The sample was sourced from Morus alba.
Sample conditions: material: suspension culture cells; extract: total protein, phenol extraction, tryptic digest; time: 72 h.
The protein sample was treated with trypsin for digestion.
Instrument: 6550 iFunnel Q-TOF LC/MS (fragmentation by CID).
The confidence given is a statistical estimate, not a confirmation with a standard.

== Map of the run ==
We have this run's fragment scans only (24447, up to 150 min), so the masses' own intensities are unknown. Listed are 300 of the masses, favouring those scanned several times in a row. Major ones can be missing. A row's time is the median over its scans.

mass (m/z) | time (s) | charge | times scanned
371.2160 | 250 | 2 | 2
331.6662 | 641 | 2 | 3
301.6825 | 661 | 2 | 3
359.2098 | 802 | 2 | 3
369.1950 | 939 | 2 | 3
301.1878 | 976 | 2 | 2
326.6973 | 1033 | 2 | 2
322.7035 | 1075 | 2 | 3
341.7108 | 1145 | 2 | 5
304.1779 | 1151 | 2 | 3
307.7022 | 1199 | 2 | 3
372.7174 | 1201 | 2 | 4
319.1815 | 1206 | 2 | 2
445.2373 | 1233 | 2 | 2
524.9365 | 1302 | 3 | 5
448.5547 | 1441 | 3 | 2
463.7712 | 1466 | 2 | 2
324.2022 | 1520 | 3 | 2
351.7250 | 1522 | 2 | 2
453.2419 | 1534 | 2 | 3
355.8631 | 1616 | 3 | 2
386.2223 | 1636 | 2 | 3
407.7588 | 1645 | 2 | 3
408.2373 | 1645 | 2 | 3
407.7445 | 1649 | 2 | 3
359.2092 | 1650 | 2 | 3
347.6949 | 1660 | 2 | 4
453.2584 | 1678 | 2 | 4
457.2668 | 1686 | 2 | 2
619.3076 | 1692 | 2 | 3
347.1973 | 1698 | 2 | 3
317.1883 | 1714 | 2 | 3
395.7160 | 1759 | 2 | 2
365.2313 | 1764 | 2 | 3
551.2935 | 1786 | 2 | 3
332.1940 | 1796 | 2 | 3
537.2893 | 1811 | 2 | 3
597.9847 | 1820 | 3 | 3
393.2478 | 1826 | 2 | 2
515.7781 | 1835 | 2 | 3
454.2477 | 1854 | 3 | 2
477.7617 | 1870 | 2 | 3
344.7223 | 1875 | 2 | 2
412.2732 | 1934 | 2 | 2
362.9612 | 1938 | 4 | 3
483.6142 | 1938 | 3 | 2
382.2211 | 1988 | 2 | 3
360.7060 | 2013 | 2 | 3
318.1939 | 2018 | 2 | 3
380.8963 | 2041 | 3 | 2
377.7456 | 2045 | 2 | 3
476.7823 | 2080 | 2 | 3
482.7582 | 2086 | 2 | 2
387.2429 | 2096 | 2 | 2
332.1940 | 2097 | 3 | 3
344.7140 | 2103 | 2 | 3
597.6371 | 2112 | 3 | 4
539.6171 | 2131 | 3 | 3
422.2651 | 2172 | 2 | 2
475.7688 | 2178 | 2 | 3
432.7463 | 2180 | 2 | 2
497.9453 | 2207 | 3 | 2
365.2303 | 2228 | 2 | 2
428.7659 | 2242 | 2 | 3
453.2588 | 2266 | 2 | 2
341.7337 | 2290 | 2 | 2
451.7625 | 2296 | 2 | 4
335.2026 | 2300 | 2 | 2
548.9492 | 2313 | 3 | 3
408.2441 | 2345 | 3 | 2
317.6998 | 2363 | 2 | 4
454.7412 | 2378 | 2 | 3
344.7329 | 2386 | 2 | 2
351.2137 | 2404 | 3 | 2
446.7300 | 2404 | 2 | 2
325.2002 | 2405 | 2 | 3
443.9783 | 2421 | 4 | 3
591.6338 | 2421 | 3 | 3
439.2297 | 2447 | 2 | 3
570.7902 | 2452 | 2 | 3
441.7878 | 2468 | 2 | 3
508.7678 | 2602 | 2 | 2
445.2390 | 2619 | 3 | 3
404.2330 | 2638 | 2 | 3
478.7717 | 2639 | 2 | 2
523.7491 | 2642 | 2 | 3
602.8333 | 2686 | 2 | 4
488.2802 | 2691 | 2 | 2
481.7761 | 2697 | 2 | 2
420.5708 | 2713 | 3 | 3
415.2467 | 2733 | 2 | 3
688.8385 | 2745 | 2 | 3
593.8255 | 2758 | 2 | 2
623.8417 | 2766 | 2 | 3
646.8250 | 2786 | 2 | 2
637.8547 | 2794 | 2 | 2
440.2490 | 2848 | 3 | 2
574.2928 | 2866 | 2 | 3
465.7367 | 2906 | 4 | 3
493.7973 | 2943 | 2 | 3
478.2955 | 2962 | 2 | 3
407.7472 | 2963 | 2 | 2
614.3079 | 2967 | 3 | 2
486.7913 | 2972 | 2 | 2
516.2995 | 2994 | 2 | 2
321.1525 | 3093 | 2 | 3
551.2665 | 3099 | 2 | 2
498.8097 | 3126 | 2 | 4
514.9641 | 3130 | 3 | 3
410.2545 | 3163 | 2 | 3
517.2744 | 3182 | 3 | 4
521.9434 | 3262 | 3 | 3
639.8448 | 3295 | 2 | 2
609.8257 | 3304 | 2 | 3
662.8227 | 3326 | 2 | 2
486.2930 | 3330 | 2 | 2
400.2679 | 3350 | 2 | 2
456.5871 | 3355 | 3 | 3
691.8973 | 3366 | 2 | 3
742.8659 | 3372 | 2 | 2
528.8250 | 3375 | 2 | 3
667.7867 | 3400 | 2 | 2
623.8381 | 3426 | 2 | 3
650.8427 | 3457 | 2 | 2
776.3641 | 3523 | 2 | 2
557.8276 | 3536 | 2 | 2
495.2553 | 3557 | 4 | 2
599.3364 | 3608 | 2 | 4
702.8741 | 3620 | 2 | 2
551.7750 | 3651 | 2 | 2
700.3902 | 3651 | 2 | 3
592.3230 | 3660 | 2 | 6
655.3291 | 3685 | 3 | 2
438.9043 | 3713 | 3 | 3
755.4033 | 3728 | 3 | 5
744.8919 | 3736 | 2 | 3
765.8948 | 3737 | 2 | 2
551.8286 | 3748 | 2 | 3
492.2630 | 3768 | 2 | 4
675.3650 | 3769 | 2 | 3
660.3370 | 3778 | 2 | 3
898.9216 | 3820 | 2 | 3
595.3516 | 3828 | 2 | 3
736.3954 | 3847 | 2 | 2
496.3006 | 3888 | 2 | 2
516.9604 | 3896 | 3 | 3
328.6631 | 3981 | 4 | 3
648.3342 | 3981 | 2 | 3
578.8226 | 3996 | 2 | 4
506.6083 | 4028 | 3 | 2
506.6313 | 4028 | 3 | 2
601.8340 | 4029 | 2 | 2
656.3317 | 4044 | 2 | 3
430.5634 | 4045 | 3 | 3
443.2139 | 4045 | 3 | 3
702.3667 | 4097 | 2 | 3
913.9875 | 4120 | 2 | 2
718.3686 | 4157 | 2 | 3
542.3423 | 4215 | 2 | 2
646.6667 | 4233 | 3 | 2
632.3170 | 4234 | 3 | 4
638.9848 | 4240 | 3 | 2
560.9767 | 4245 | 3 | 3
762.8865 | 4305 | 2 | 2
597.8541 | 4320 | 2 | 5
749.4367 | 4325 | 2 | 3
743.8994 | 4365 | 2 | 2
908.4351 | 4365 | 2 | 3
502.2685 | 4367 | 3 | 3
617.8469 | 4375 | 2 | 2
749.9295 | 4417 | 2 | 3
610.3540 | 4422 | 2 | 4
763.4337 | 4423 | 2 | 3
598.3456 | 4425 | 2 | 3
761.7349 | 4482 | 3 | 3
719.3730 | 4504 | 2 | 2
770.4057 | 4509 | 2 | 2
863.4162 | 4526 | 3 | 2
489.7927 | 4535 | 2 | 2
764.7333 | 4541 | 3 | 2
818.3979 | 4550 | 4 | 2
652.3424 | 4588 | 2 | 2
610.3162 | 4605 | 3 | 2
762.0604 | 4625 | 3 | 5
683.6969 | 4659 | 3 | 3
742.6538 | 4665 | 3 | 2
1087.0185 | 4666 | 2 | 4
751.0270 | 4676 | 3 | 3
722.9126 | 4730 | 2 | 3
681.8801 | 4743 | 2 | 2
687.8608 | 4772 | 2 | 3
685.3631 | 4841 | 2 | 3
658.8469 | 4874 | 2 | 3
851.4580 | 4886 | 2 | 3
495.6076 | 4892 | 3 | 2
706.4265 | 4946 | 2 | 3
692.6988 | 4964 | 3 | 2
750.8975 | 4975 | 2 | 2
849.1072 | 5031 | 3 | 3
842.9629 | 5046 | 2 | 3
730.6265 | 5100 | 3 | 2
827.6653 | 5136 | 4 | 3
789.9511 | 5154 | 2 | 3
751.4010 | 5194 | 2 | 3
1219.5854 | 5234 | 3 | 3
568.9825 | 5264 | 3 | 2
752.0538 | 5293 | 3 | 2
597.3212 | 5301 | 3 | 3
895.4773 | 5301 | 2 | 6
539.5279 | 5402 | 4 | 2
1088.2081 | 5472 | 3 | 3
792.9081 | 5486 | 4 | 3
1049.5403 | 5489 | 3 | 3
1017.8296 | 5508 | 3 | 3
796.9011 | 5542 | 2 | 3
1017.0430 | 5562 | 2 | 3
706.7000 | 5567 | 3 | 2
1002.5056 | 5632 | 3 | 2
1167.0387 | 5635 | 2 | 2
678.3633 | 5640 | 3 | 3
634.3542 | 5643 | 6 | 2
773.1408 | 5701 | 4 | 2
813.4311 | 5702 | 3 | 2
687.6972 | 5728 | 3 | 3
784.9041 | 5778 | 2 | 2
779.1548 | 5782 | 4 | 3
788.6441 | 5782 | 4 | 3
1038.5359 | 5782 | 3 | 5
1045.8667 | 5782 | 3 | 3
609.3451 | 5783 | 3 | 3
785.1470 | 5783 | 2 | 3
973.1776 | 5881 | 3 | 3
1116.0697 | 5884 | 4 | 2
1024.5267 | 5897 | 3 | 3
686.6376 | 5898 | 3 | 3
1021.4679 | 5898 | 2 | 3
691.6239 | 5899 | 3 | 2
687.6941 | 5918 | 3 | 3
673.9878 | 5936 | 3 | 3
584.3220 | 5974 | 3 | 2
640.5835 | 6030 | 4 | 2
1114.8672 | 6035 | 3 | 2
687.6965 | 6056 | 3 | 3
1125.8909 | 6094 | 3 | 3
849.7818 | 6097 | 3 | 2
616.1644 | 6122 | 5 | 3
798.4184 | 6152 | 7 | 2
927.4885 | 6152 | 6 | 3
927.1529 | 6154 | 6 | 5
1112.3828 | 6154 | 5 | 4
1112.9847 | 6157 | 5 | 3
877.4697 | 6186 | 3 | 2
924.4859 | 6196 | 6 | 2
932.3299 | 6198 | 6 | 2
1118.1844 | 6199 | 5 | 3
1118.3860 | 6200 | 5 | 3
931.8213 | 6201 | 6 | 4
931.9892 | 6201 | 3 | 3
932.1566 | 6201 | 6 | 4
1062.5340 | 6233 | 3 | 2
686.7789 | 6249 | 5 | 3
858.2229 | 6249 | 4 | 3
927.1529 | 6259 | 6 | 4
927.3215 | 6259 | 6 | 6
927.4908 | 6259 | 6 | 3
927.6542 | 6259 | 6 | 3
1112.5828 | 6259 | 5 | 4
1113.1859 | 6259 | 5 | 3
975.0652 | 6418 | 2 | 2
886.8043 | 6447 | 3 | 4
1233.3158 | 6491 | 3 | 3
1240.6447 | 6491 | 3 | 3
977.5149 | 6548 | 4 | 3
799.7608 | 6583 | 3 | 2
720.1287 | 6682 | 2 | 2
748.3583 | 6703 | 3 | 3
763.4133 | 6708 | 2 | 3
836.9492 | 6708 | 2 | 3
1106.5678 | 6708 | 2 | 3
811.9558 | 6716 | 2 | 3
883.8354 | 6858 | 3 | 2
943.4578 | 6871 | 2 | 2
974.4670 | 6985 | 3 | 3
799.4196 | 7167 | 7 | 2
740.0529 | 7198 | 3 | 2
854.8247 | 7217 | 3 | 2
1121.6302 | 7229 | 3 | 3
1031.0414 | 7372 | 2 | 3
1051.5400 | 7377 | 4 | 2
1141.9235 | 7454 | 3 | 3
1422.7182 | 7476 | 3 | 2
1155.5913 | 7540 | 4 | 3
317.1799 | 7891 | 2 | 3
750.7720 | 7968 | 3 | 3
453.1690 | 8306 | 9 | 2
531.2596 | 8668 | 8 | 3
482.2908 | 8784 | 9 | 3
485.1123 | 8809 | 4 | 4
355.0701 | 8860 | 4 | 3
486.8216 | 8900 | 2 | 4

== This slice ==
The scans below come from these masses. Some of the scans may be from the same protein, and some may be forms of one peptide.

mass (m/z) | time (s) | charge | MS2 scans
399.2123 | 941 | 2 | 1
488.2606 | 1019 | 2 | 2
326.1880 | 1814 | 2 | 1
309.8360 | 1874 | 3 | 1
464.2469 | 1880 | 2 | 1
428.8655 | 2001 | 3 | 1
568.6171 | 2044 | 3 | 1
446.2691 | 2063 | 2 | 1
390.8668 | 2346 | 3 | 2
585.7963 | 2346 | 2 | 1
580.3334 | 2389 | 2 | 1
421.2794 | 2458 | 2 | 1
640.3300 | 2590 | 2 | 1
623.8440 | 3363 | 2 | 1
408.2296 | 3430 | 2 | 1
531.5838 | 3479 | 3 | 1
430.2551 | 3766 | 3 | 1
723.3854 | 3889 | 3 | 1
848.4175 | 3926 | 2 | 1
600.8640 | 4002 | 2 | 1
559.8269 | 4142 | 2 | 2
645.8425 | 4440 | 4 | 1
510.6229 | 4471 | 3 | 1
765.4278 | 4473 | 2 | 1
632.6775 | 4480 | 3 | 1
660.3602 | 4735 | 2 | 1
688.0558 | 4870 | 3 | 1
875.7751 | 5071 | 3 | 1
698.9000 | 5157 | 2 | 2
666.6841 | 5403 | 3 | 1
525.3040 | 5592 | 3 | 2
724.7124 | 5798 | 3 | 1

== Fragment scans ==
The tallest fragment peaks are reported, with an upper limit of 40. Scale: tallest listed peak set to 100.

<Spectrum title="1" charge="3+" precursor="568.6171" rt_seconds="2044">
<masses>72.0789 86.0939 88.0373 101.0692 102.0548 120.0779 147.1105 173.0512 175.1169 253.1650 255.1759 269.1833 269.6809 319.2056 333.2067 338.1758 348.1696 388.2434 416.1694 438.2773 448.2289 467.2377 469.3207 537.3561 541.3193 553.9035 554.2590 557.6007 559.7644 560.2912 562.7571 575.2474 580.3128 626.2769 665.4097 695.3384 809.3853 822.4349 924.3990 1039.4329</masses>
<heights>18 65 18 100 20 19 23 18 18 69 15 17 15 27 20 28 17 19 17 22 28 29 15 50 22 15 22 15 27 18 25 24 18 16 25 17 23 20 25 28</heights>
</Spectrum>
Peak assignments: 72.0789 (immonium V); 86.0939 (immonium L/I); 101.0692 (immonium Q); 102.0548 (immonium E); 175.1169 (y1); 253.1650 (b2-17); 269.1833 (b5^2); 333.2067 (b6^2); 338.1758 (y2); 348.1696 (y5^2); 438.2773 (b4); 448.2289 (b8^2); 537.3561 (b5); 554.2590 (b11-17^2); 575.2474 (y10-18^2); 580.3128 (y4); 626.2769 (int PAVQDD); 665.4097 (b6); 695.3384 (y5); 809.3853 (y7); 924.3990 (y8); 1039.4329 (y9)
Sequence: IRPAVQDDGGDIEYR (confidence 0.99)
Protein: NifU-like protein 4 (L484_018328, W9QGE4, Morus notabilis)

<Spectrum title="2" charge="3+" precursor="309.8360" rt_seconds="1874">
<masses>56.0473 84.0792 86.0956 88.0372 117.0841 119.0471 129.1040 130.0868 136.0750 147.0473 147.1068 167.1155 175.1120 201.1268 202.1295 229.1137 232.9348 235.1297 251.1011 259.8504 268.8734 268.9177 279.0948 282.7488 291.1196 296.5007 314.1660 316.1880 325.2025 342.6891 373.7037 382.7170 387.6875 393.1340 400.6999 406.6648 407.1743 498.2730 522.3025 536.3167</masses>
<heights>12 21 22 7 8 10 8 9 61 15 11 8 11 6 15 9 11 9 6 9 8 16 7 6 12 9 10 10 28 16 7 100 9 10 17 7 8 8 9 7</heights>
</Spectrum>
Peak assignments: 86.0956 (immonium L/I); 130.0868 (y1-17); 136.0750 (immonium Y); 251.1011 (a2); 279.0948 (b2); 325.2025 (y5^2); 382.7170 (y6^2); 536.3167 (y4)
Sequence: YDLNFKK (confidence 0.80); alternatively something unlisted (confidence 0.20)
Protein: phosphopyruvate hydratase (L484_004312, W9SEQ1, Morus notabilis), if the peptide is right

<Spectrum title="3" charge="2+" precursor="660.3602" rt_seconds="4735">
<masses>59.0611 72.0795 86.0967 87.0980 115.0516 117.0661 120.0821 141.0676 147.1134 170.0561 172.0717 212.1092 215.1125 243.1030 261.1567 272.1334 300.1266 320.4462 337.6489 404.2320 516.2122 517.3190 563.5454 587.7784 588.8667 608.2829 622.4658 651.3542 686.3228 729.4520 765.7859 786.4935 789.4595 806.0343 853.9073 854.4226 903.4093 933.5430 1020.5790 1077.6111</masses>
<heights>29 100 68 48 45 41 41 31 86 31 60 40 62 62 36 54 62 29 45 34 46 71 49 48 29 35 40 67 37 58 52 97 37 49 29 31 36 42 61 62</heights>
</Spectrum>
Peak assignments: 72.0795 (immonium V); 86.0967 (immonium L/I); 115.0516 (b2); 120.0821 (immonium F); 147.1134 (y1); 172.0717 (b3); 272.1334 (a5); 300.1266 (b5); 404.2320 (y3); 516.2122 (b7-18); 517.3190 (y4); 651.3542 (precursor-18^2); 686.3228 (b9-18); 729.4520 (y6); 786.4935 (y7); 933.5430 (y8); 1020.5790 (y9); 1077.6111 (y10)
Sequence: GGGAGSFGIVLAWK (confidence 0.65); alternatively GGGAGSFGIVIAWK (confidence 0.35)
Protein: DA protein (A0A6C0TJ96, Morus alba)

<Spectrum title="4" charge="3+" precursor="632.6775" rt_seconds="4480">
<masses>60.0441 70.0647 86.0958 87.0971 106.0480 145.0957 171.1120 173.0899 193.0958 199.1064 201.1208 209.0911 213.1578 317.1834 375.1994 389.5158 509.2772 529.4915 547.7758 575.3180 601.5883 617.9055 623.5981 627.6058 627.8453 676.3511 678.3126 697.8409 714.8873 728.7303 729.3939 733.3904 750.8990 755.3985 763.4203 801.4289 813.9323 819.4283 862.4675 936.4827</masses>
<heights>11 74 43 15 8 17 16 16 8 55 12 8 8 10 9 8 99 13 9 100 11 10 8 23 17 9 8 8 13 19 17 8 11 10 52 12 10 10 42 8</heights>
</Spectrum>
Peak assignments: 70.0647 (immonium P); 86.0958 (immonium L/I); 145.0957 (a2); 173.0899 (b2); 714.8873 (y12^2); 763.4203 (y13^2); 813.9323 (y14^2); 862.4675 (y7)
Sequence: TAPTPPIGLWDRFPTAR (confidence 0.90)
Protein: SHSP domain-containing protein (L484_027612, W9RCI5, Morus notabilis)

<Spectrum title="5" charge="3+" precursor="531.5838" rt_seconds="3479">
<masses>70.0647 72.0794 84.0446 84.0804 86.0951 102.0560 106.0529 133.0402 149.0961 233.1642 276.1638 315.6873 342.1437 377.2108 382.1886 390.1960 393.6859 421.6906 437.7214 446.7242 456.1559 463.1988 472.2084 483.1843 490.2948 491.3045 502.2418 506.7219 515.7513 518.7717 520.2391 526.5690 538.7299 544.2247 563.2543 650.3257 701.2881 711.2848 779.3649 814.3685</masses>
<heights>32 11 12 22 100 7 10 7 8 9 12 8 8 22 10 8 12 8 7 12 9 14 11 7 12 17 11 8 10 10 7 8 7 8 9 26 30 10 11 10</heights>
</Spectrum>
Peak assignments: 84.0446 (immonium E-18); 86.0951 (immonium L/I); 276.1638 (y2); 342.1437 (b6-18^2); 377.2108 (y3); 437.7214 (y7-18^2); 446.7242 (y7^2); 463.1988 (b8-18^2); 472.2084 (b8^2); 483.1843 (b4); 490.2948 (y4); 650.3257 (y5); 701.2881 (b6); 779.3649 (y6); 814.3685 (b7)
Sequence: DTHEAFLEC(+57.02)LTTR (confidence 0.99)
Protein: DA protein (A0A6C0TJ96, Morus alba)

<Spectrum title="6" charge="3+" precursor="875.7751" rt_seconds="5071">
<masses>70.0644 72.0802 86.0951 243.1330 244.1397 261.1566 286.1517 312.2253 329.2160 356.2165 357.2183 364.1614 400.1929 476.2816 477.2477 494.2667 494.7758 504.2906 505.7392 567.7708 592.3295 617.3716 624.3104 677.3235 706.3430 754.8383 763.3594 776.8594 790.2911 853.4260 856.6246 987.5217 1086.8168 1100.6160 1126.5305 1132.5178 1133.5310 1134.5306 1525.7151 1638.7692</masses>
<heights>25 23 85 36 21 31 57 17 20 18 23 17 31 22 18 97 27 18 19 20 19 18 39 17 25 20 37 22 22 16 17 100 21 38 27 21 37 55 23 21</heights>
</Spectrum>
Peak assignments: 70.0644 (immonium P); 72.0802 (immonium V); 86.0951 (immonium L/I); 286.1517 (b2); 364.1614 (y3); 400.1929 (b3); 477.2477 (y4); 494.2667 (y9^2); 624.3104 (b11^2); 754.8383 (b13-17^2); 763.3594 (b13^2); 987.5217 (y9); 1100.6160 (y10); 1525.7151 (b13); 1638.7692 (b14)
Sequence: VWNPVHSLANEYDIPSNVLLC(+57.02)GK (confidence 0.90)
Protein: L-ascorbate oxidase-like protein (L484_013221, W9SSL4, Morus notabilis)

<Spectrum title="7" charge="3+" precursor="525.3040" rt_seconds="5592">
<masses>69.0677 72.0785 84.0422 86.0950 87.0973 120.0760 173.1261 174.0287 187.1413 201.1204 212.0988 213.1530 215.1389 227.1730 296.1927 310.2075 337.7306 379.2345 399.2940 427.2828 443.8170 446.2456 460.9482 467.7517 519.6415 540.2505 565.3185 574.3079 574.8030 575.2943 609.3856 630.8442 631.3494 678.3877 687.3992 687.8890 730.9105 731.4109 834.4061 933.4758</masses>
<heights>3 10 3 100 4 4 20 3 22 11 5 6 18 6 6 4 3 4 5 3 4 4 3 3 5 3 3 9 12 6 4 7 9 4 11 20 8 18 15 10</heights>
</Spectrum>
Peak assignments: 72.0785 (immonium V); 86.0950 (immonium L/I); 87.0973 (immonium L/I isotope); 173.1261 (a2); 201.1204 (b2); 215.1389 (int LT); 227.1730 (int IL); 296.1927 (b3-18); 574.3079 (y11^2); 575.2943 (y5); 630.8442 (y12^2); 631.3494 (y12^2 isotope); 678.3877 (y13-18^2); 687.3992 (y13^2); 730.9105 (y14^2); 834.4061 (y8); 933.4758 (y9)
Sequence: ISILTIVSATFHGSK (confidence 0.99)
Protein: DA protein (A0A6C0TJ96, Morus alba)

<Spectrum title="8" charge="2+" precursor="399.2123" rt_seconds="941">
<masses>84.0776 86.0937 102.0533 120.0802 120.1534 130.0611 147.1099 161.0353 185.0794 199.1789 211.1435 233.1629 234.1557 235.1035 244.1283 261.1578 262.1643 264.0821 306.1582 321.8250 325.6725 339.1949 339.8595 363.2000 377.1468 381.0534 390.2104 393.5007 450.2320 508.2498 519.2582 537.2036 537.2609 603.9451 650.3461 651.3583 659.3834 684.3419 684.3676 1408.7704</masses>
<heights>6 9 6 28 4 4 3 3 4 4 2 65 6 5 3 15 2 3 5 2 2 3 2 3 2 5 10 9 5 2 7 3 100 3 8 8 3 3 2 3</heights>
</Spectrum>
Peak assignments: 86.0937 (immonium L/I); 120.0802 (immonium F); 233.1629 (a2); 261.1578 (b2); 325.6725 (y6^2); 363.2000 (y3); 390.2104 (precursor-18^2); 450.2320 (y4); 519.2582 (y5-18); 537.2609 (y5); 650.3461 (y6)
Sequence: FLSSSTR (confidence 0.98)
Protein: DA protein (A0A6C0TJ96, Morus alba)

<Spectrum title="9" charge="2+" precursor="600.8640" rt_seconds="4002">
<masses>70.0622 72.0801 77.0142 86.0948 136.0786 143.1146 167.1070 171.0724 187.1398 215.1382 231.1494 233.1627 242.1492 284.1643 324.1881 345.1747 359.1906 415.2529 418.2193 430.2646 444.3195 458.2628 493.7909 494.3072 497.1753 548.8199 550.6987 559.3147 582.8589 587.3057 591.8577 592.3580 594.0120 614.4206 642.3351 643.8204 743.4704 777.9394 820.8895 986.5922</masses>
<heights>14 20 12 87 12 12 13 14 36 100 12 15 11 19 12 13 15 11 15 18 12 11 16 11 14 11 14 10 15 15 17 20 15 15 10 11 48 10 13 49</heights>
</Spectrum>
Peak assignments: 72.0801 (immonium V); 86.0948 (immonium L/I); 215.1382 (b2); 242.1492 (int GLA); 284.1643 (b3-18); 359.1906 (b4); 430.2646 (a5); 444.3195 (y4); 458.2628 (b5); 559.3147 (a6); 587.3057 (b6); 591.8577 (precursor-18^2); 592.3580 (precursor-17^2); 614.4206 (y6); 743.4704 (y7); 986.5922 (y10)
Sequence: LTSGVEGLALLK (confidence 0.90)
Protein: Uricase (L484_012597, W9QVV0, Morus notabilis)

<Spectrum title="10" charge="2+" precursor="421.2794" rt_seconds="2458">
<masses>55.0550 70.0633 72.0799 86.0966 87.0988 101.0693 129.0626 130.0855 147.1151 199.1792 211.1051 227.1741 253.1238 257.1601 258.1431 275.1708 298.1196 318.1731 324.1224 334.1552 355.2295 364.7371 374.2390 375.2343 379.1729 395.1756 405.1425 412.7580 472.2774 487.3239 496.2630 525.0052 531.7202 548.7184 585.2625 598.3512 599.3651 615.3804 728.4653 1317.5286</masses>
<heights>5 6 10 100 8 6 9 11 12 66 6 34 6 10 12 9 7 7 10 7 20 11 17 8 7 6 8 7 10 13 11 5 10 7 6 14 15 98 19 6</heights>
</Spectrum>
Peak assignments: 72.0799 (immonium V); 86.0966 (immonium L/I); 87.0988 (immonium L/I isotope); 101.0693 (immonium Q); 130.0855 (y1-17); 147.1151 (y1); 199.1792 (a2); 227.1741 (b2); 257.1601 (y2-18); 258.1431 (y2-17); 275.1708 (y2); 355.2295 (b3); 364.7371 (y6^2); 374.2390 (y3); 487.3239 (y4); 598.3512 (y5-17); 615.3804 (y5); 728.4653 (y6)
Sequence: LLQLVQK (confidence 0.99)
Protein: DA protein (A0A6C0TJ96, Morus alba)

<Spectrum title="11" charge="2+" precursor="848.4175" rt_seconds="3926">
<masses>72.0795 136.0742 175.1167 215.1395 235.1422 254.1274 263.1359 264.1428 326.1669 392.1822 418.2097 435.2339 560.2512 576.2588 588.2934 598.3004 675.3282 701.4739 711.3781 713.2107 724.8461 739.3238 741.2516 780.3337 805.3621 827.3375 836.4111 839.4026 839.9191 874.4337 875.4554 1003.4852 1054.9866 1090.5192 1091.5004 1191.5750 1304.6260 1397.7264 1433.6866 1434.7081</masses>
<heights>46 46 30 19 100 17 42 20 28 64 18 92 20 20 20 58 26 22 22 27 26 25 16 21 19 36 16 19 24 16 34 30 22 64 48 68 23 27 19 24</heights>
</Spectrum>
Peak assignments: 72.0795 (immonium V); 136.0742 (immonium Y); 175.1167 (y1); 215.1395 (int LT); 235.1422 (a2); 263.1359 (b2); 392.1822 (b3); 418.2097 (y3-17); 435.2339 (y3); 588.2934 (b5-18); 598.3004 (y4); 675.3282 (b6-18); 711.3781 (y5); 839.4026 (precursor-18^2); 839.9191 (precursor-17^2); 874.4337 (y6); 1003.4852 (y7); 1090.5192 (y8); 1191.5750 (y9); 1433.6866 (y11)
Sequence: YVELTSEYIYPYR (confidence 0.99)
Protein: Pyrophosphate--fructose 6-phosphate 1-phosphotransferase subunit beta (PFP-BETA, W9RHD5, Morus notabilis)

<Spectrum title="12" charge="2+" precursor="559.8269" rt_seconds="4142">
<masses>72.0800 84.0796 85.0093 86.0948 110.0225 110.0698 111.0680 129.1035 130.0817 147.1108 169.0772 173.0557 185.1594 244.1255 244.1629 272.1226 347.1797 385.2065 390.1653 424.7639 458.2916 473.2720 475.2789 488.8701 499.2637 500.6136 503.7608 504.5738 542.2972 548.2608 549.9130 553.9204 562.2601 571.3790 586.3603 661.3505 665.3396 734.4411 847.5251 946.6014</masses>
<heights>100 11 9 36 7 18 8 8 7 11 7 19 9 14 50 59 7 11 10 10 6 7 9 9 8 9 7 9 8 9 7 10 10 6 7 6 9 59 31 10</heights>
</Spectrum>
Peak assignments: 72.0800 (immonium V); 84.0796 (immonium K-17); 86.0948 (immonium L/I); 147.1108 (y1); 173.0557 (b2); 244.1255 (a3); 244.1629 (y2); 272.1226 (b3); 385.2065 (b4); 458.2916 (y4); 548.2608 (b5); 571.3790 (y5); 661.3505 (b6); 734.4411 (y6); 847.5251 (y7); 946.6014 (y8)
Sequence: DGVLYITIPK (confidence 0.99)
Protein: SHSP domain-containing protein (L484_027612, W9RCI5, Morus notabilis)

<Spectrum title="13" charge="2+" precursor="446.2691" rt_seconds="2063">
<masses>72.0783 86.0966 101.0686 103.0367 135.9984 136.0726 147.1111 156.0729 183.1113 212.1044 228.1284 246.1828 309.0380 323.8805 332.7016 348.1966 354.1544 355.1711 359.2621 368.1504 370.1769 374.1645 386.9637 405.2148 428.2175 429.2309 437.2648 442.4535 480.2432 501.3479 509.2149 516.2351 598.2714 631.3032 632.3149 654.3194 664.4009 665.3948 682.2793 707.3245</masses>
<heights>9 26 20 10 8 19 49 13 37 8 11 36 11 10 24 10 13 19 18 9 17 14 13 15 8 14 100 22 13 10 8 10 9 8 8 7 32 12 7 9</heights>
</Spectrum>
Peak assignments: 72.0783 (immonium V); 86.0966 (immonium L/I); 101.0686 (a1); 136.0726 (immonium Y); 147.1111 (y1); 228.1284 (b2); 246.1828 (y2); 332.7016 (y6^2); 359.2621 (y3); 374.1645 (b3-17); 437.2648 (precursor-18^2); 501.3479 (y5); 516.2351 (b5-17); 664.4009 (y6)
Sequence: QVYAAIVK (confidence 0.90)
Protein: Uricase (L484_012597, W9QVV0, Morus notabilis)

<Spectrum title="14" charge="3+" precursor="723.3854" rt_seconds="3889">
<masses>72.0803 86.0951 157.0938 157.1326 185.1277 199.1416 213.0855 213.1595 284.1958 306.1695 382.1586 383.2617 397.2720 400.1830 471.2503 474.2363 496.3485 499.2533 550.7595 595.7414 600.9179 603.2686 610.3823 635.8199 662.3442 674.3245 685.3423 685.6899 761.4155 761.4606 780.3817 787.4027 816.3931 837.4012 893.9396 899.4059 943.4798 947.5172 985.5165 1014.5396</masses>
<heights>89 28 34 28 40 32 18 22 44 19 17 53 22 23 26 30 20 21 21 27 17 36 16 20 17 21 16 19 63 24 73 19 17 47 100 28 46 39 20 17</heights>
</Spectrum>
Peak assignments: -
Sequence: unknown

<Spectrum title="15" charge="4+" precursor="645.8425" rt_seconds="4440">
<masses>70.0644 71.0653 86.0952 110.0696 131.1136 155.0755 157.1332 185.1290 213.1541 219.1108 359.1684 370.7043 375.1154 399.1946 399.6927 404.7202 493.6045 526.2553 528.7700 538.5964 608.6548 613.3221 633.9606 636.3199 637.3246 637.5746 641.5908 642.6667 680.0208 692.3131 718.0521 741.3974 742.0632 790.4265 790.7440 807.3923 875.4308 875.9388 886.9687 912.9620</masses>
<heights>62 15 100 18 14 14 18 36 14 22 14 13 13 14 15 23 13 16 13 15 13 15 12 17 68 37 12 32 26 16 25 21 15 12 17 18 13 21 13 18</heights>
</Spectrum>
Peak assignments: 70.0644 (immonium P); 86.0952 (immonium L/I); 110.0696 (immonium H); 359.1684 (b3); 399.6927 (y6^2); 526.2553 (y9-17^2); 538.5964 (y14^3); 608.6548 (y16^3); 641.5908 (precursor-17^4); 680.0208 (y18^3); 741.3974 (y20^3); 790.4265 (y21^3); 807.3923 (y14^2)
Sequence: NPFAIITPLHASHIQAALYC(+57.02)SQK (confidence 0.90)
Protein: DA protein (A0A6C0TJ96, Morus alba)

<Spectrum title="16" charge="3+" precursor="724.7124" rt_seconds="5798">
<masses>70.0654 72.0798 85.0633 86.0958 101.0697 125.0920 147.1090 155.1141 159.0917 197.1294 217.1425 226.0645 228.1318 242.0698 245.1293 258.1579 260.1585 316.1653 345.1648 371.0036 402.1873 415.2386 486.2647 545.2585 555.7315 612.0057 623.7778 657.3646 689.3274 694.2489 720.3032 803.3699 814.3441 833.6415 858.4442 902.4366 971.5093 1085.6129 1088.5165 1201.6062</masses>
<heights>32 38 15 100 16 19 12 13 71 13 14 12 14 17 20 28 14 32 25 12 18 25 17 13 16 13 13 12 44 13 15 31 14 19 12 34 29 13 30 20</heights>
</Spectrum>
Peak assignments: 70.0654 (immonium P); 72.0798 (immonium V); 86.0958 (immonium L/I); 159.0917 (immonium W); 228.1318 (int NI); 245.1293 (b2); 316.1653 (b3); 345.1648 (y6^2); 402.1873 (y7^2); 415.2386 (b4); 657.3646 (b6); 689.3274 (y6); 803.3699 (y7); 858.4442 (b8); 902.4366 (y8); 971.5093 (b9); 1088.5165 (y9); 1201.6062 (y10)
Sequence: MLAVLESNILWVNPDC(+57.02)GLK (confidence 0.99)
Protein: 5-methyltetrahydropteroyltriglutamate--homocysteine S-methyltransferase (L484_009365, W9R640, Morus notabilis)

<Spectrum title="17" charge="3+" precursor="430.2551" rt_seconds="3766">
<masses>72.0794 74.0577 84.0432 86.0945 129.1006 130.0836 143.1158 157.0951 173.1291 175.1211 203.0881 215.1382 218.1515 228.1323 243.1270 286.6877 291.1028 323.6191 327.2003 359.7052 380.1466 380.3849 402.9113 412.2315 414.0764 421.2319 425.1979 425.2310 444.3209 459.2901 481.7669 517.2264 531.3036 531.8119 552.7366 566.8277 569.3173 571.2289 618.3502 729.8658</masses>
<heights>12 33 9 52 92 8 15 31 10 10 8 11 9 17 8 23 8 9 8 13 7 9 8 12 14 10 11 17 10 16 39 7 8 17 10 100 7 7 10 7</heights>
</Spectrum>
Peak assignments: 72.0794 (immonium V); 84.0432 (immonium E-18); 86.0945 (immonium L/I); 129.1006 (a2); 157.0951 (b2); 175.1211 (y1); 228.1323 (b3); 327.2003 (b4); 425.2310 (y6^2); 481.7669 (y7^2); 531.3036 (y8^2); 566.8277 (y9^2)
Sequence: GVAVIFEEIRR (confidence 0.90)
Protein: ATP-dependent 6-phosphofructokinase (PFK, W9RMC9, Morus notabilis)

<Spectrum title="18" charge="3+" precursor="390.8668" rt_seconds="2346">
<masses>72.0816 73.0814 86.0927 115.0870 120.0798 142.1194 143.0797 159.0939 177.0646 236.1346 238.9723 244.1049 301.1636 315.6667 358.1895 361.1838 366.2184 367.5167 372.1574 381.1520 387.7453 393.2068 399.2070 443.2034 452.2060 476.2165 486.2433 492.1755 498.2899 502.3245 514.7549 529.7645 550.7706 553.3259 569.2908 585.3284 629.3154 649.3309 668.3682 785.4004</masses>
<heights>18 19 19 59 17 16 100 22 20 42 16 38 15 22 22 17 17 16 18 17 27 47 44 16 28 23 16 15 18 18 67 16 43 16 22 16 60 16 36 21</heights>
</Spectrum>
Peak assignments: 72.0816 (immonium V); 115.0870 (a2); 143.0797 (b2); 159.0939 (immonium W); 244.1049 (int GW); 393.2068 (y7^2); 399.2070 (y3); 443.2034 (b5); 486.2433 (y8^2); 514.7549 (y9^2); 629.3154 (y5); 785.4004 (y7)
Sequence: AAGWGVMVSHR (confidence 0.99)
Protein: phosphopyruvate hydratase (L484_004312, W9SEQ1, Morus notabilis)

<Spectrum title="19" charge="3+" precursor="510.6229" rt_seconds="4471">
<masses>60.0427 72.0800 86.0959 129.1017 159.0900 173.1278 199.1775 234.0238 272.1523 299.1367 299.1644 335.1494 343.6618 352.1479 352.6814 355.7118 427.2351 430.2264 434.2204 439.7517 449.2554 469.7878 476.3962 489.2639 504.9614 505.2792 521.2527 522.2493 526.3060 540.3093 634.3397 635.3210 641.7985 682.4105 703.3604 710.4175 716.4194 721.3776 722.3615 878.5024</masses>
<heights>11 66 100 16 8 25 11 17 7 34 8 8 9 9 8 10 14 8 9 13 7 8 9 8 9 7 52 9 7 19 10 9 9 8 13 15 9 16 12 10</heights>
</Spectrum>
Peak assignments: 72.0800 (immonium V); 86.0959 (immonium L/I); 335.1494 (y2); 352.6814 (y6-17^2); 427.2351 (b5); 430.2264 (y8-18^2); 434.2204 (y3); 521.2527 (y4); 540.3093 (b6); 634.3397 (y5); 703.3604 (y6-18); 710.4175 (b8); 721.3776 (y6); 878.5024 (b10-18)
Sequence: LGANAILGVSLSVC(+57.02)R (confidence 0.99)
Protein: phosphopyruvate hydratase (L484_004312, W9SEQ1, Morus notabilis)

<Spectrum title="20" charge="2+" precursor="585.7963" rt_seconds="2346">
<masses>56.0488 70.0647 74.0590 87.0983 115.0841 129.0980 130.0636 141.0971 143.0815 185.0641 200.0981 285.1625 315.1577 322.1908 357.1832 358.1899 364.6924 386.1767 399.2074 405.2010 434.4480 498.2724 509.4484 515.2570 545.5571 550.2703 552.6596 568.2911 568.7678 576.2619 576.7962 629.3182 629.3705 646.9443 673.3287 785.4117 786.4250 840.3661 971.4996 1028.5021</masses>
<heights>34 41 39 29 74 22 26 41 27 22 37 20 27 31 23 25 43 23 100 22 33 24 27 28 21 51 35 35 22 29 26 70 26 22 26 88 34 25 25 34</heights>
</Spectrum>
Same neutral mass as scan 18, at another charge and at about the same time. Shared peaks include scan 18's b2, y3, y5 and y7.
Peak assignments: 115.0841 (a2); 143.0815 (b2); 200.0981 (b3); 315.1577 (y5^2); 364.6924 (y6^2); 386.1767 (b4); 399.2074 (y3); 498.2724 (y4); 550.2703 (y10^2); 576.7962 (precursor-18^2); 629.3182 (y5); 785.4117 (y7); 971.4996 (y8); 1028.5021 (y9)
Sequence: AAGWGVMVSHR (confidence 0.99)
Protein: phosphopyruvate hydratase (L484_004312, W9SEQ1, Morus notabilis)

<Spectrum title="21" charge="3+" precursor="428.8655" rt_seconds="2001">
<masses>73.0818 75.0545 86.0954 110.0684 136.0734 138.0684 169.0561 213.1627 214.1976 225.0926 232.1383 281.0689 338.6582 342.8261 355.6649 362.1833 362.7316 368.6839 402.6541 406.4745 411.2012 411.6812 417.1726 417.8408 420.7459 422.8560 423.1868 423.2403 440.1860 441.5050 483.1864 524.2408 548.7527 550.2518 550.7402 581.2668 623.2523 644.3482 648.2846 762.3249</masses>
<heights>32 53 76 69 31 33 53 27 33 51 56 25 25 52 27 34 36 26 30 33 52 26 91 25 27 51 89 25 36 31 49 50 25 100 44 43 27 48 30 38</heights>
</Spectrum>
Peak assignments: 110.0684 (immonium H); 136.0734 (immonium Y); 232.1383 (y2); 355.6649 (y6-18^2); 422.8560 (precursor-18^3); 423.1868 (precursor-17^3); 524.2408 (y4); 550.2518 (y9^2); 581.2668 (y5)
Sequence: GQSHFFGYEGR (confidence 0.90)
Protein: Pyrophosphate--fructose 6-phosphate 1-phosphotransferase subunit beta (PFP-BETA, W9RHD5, Morus notabilis)

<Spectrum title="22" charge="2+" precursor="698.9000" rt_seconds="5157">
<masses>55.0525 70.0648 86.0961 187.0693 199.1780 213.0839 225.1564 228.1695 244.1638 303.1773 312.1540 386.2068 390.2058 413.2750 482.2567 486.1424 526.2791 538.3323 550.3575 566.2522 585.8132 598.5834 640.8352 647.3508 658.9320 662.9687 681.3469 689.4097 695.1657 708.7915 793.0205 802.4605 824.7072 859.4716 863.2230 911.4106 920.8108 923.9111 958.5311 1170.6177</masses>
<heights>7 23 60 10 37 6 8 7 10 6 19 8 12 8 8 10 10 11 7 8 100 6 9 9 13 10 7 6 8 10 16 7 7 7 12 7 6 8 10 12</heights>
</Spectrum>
Peak assignments: 70.0648 (immonium P); 86.0961 (immonium L/I); 199.1780 (a2); 213.0839 (int PD); 303.1773 (y2); 312.1540 (int PDV); 390.2058 (y3); 482.2567 (int PDVGL); 538.3323 (b5); 585.8132 (y10^2); 802.4605 (y6); 859.4716 (y7); 958.5311 (y8); 1170.6177 (y10)
Sequence: LLPDVGLWLSQR (confidence 0.99)
Protein: ATP-dependent 6-phosphofructokinase (PFK, W9RMC9, Morus notabilis)

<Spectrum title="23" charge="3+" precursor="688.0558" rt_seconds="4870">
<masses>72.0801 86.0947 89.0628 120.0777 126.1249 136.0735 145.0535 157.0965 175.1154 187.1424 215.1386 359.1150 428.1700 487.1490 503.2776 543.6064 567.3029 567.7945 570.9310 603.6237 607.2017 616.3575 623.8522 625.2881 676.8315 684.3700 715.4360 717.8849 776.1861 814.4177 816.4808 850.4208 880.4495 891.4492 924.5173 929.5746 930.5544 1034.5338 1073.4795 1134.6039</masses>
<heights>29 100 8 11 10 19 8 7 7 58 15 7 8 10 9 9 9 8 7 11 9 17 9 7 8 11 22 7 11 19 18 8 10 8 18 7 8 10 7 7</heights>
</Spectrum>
Peak assignments: 72.0801 (immonium V); 86.0947 (immonium L/I); 157.0965 (int GV); 187.1424 (a2); 215.1386 (b2); 503.2776 (y4); 567.3029 (b12^2); 616.3575 (y5); 623.8522 (b13^2); 715.4360 (y6); 816.4808 (y7); 880.4495 (b9); 924.5173 (y18^2); 929.5746 (y8); 1034.5338 (b11)
Sequence: TIGLATHADPGVLTVLIQDK (confidence 0.90)
Protein: 1-aminocyclopropane-1-carboxylate oxidase-1-like protein (L484_004435, W9S808, Morus notabilis)

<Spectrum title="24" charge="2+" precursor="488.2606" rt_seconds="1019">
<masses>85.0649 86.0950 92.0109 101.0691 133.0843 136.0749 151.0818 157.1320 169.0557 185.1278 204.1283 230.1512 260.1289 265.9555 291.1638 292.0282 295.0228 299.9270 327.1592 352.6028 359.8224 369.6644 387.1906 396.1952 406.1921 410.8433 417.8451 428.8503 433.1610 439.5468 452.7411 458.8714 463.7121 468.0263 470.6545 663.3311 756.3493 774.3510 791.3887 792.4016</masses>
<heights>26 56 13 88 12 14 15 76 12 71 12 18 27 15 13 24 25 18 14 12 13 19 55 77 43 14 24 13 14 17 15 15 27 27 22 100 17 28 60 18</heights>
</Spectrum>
Peak assignments: 86.0950 (immonium L/I); 101.0691 (immonium Q); 157.1320 (a2); 185.1278 (b2); 291.1638 (y3); 387.1906 (y8-18^2); 396.1952 (y8^2); 406.1921 (y4); 452.7411 (y9^2); 663.3311 (y7); 774.3510 (y8-17); 791.3887 (y8)
Sequence: ALQGSLDSGK (confidence 0.99)
Protein: L-ascorbate oxidase-like protein (L484_013221, W9SSL4, Morus notabilis)

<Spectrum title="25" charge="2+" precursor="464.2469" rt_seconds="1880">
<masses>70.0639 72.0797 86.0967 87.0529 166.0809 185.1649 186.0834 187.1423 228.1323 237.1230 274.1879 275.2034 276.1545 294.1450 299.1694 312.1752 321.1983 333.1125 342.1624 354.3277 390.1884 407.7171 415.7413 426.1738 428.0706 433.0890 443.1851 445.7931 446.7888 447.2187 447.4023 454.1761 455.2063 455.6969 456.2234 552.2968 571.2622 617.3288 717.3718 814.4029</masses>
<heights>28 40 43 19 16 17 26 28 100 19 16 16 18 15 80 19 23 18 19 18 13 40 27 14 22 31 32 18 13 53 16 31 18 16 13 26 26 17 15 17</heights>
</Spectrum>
Peak assignments: -
Sequence: no reliable match

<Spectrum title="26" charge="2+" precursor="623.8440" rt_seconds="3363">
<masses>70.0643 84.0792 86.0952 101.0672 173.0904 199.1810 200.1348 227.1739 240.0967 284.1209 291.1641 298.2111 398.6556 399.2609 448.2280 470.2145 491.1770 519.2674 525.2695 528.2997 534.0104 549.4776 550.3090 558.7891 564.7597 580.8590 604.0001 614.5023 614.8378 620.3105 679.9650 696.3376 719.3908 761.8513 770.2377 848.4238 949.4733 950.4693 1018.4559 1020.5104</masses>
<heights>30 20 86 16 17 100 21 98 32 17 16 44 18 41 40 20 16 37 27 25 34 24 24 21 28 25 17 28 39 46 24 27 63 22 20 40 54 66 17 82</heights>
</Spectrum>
Peak assignments: 86.0952 (immonium L/I); 173.0904 (int AT); 199.1810 (a2); 227.1739 (b2); 298.2111 (b3); 399.2609 (b4); 448.2280 (y3); 519.2674 (y4); 528.2997 (b5); 558.7891 (y10-17^2); 614.8378 (precursor-18^2); 620.3105 (y5); 719.3908 (y6); 848.4238 (y7); 949.4733 (y8); 1020.5104 (y9)
Sequence: ILATEVTASWR (confidence 0.99)
Protein: Uricase (L484_012597, W9QVV0, Morus notabilis)

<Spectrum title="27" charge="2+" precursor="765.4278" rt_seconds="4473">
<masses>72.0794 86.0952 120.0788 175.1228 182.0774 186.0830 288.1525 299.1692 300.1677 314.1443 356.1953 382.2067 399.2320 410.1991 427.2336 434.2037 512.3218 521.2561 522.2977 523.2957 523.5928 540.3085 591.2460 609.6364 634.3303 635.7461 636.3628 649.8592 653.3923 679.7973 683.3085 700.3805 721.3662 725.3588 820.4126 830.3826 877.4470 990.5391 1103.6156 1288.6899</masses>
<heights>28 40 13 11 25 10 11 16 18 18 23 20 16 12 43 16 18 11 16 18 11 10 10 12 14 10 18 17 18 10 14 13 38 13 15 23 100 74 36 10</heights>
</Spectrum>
Same neutral mass as scan 19, in a different charge state and at about the same time. Shared peaks include that scan's b5, b6, y4, y5 and y6.
Peak assignments: 72.0794 (immonium V); 86.0952 (immonium L/I); 288.1525 (int SLS); 299.1692 (int NAI); 314.1443 (int GANA); 356.1953 (b4); 399.2320 (a5); 410.1991 (b5-17); 427.2336 (b5); 521.2561 (y4); 522.2977 (b6-18); 523.2957 (b6-17); 540.3085 (b6); 634.3303 (y5); 636.3628 (b7-17); 653.3923 (b7); 700.3805 (y14-17^2); 721.3662 (y6); 877.4470 (y8); 990.5391 (y9); 1103.6156 (y10); 1288.6899 (y12)
Sequence: LGANAILGVSLSVC(+57.02)R (confidence 0.99)
Protein: phosphopyruvate hydratase (L484_004312, W9SEQ1, Morus notabilis)

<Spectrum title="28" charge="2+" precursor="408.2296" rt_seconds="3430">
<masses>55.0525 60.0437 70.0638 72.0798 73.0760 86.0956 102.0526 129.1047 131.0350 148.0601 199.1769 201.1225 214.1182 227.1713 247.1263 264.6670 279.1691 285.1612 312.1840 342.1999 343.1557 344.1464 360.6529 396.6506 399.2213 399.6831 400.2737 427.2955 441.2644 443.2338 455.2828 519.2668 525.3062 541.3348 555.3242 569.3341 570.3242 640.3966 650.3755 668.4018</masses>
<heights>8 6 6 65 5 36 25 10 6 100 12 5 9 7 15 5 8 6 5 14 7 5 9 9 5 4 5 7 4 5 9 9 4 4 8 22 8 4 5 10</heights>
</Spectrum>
Peak assignments: 72.0798 (immonium V); 86.0956 (immonium L/I); 148.0601 (y1); 199.1769 (a2); 214.1182 (int NV); 227.1713 (b2); 247.1263 (y2); 342.1999 (b3); 343.1557 (y3-18); 344.1464 (y3-17); 399.2213 (precursor-18^2); 455.2828 (b4); 569.3341 (b5); 640.3966 (a6); 650.3755 (b6-18); 668.4018 (b6)
Sequence: ILDINVE (confidence 0.98)
Protein: SHSP domain-containing protein (L484_027612, W9RCI5, Morus notabilis)

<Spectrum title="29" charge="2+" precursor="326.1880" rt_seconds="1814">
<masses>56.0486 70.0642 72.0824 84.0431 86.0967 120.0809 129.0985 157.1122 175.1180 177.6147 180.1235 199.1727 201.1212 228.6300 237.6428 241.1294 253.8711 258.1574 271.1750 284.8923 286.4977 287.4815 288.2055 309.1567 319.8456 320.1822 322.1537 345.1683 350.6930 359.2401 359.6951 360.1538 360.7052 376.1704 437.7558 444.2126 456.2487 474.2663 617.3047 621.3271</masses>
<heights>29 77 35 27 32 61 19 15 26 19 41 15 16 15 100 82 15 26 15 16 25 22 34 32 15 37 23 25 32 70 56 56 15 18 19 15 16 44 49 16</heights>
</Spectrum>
Peak assignments: -
Sequence: none found

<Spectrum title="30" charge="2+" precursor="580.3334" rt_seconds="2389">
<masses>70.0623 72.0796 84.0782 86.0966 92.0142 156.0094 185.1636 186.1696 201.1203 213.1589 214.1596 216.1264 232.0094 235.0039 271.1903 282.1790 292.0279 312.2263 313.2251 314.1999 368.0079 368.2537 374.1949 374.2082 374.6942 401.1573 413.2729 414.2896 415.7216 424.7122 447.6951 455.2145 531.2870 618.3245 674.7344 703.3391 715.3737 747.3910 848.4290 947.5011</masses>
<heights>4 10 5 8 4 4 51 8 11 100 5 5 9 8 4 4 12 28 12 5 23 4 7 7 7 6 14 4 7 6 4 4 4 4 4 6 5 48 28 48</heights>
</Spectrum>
Peak assignments: -
Sequence: no peptide assigned

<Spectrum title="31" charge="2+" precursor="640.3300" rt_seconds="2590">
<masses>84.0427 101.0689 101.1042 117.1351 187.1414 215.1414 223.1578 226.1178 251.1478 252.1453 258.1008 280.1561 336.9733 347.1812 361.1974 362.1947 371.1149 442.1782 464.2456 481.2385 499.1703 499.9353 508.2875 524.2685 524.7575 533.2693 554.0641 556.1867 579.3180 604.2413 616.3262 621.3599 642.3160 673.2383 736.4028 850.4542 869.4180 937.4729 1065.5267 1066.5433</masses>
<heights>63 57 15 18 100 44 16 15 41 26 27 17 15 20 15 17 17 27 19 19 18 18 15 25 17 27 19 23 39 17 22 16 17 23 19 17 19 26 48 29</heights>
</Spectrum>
Peak assignments: 187.1414 (a2); 215.1414 (b2); 508.2875 (y4); 524.2685 (y10-18^2); 524.7575 (y10-17^2); 533.2693 (y10^2); 579.3180 (y5); 850.4542 (y8); 937.4729 (y9); 1065.5267 (y10)
Sequence: TLQSDGVAGLYR (confidence 0.90)
Protein: ADP/ATP translocase (L484_015275, W9RQZ1, Morus notabilis)

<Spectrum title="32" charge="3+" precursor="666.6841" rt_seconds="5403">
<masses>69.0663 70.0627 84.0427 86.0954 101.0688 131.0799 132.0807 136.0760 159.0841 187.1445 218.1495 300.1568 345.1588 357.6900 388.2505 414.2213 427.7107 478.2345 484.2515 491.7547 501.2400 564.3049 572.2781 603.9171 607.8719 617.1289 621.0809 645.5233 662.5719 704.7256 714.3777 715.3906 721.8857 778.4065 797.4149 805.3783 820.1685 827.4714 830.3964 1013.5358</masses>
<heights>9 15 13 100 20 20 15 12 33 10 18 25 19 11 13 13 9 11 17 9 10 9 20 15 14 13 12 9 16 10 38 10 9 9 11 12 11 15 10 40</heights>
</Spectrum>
Peak assignments: 84.0427 (immonium E-18); 86.0954 (immonium L/I); 131.0799 (a2); 136.0760 (immonium Y); 218.1495 (y2); 300.1568 (int IGE); 345.1588 (b3); 357.6900 (y6^2); 388.2505 (y4); 572.2781 (b5); 714.3777 (y6); 827.4714 (y7); 1013.5358 (y9)
Sequence: SAWVQAGATIGELYYGIAK (confidence 0.90)
Protein: DA protein (A0A6C0TJ96, Morus alba)

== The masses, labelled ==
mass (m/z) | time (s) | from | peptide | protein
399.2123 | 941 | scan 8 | FLSSSTR | DA protein (A0A6C0TJ96)
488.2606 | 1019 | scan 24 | ALQGSLDSGK | L-ascorbate oxidase-like protein (W9SSL4)
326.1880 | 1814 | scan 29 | unknown | -
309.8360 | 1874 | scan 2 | YDLNFKK (uncertain) | phosphopyruvate hydratase (W9SEQ1), if the peptide is right
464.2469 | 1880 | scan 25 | unknown | -
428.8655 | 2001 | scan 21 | GQSHFFGYEGR | PFP-BETA
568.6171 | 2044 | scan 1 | IRPAVQDDGGDIEYR | NifU-like protein 4 (W9QGE4)
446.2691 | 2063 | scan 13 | QVYAAIVK | Uricase (W9QVV0)
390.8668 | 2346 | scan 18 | AAGWGVMVSHR | phosphopyruvate hydratase (W9SEQ1)
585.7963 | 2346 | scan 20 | AAGWGVMVSHR | phosphopyruvate hydratase (W9SEQ1)
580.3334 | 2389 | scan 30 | unknown | -
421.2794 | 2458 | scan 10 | LLQLVQK | DA protein (A0A6C0TJ96)
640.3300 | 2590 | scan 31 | TLQSDGVAGLYR | ADP/ATP translocase (W9RQZ1)
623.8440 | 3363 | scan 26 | ILATEVTASWR | Uricase (W9QVV0)
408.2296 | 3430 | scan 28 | ILDINVE | SHSP domain-containing protein (W9RCI5)
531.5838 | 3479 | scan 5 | DTHEAFLEC(+57.02)LTTR | DA protein (A0A6C0TJ96)
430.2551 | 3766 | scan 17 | GVAVIFEEIRR | PFK
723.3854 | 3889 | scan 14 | unknown | -
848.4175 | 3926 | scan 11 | YVELTSEYIYPYR | PFP-BETA
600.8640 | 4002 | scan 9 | LTSGVEGLALLK | Uricase (W9QVV0)
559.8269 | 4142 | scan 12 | DGVLYITIPK | SHSP domain-containing protein (W9RCI5)
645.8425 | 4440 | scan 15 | NPFAIITPLHASHIQAALYC(+57.02)SQK | DA protein (A0A6C0TJ96)
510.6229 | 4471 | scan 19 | LGANAILGVSLSVC(+57.02)R | phosphopyruvate hydratase (W9SEQ1)
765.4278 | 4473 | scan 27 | LGANAILGVSLSVC(+57.02)R | phosphopyruvate hydratase (W9SEQ1)
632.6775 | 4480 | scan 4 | TAPTPPIGLWDRFPTAR | SHSP domain-containing protein (W9RCI5)
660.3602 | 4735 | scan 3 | GGGAGSFGIVLAWK (I or L uncertain) | DA protein (A0A6C0TJ96)
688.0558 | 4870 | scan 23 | TIGLATHADPGVLTVLIQDK | 1-aminocyclopropane-1-carboxylate oxidase-1-like protein (W9S808)
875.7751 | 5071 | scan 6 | VWNPVHSLANEYDIPSNVLLC(+57.02)GK | L-ascorbate oxidase-like protein (W9SSL4)
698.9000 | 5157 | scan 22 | LLPDVGLWLSQR | PFK
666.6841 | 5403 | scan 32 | SAWVQAGATIGELYYGIAK | DA protein (A0A6C0TJ96)
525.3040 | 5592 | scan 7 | ISILTIVSATFHGSK | DA protein (A0A6C0TJ96)
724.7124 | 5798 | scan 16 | MLAVLESNILWVNPDC(+57.02)GLK | 5-methyltetrahydropteroyltriglutamate--homocysteine S-methyltransferase (W9R640)

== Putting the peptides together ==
- Scans 3, 5, 7, 8, 10, 15 and 32: 7 peptides of DA protein (A0A6C0TJ96, Morus alba). These scans cover residues 29-41, 75-104, 148-166, 234-247, 309-323 and 326-332 of its 550 residues.
- Scans 4, 12 and 28: 3 peptides of SHSP domain-containing protein (L484_027612, W9RCI5, Morus notabilis). These scans cover residues 72-88, 203-212 and 219-225 of its 225 residues.
- Scans 6 and 24: 2 peptides of L-ascorbate oxidase-like protein (L484_013221, W9SSL4, Morus notabilis). These scans cover residues 179-188 and 513-535 of its 541 residues.
- Scans 9, 13 and 26: 3 peptides of Uricase (L484_012597, W9QVV0, Morus notabilis). These scans cover residues 99-106, 147-158 and 182-192 of its 307 residues.
- Scans 11 and 21: 2 peptides of Pyrophosphate--fructose 6-phosphate 1-phosphotransferase subunit beta (PFP-BETA, W9RHD5, Morus notabilis). These scans cover residues 143-155 and 431-441 of its 565 residues.
- Scans 17 and 22: 2 peptides of ATP-dependent 6-phosphofructokinase (PFK, W9RMC9, Morus notabilis). These scans cover residues 195-205 and 350-361 of its 495 residues.
- Scans 18, 19, 20 and 27: 2 peptides of phosphopyruvate hydratase (L484_004312, W9SEQ1, Morus notabilis). These scans cover residues 167-181 and 434-444 of its 538 residues. Scan 2 may belong here too.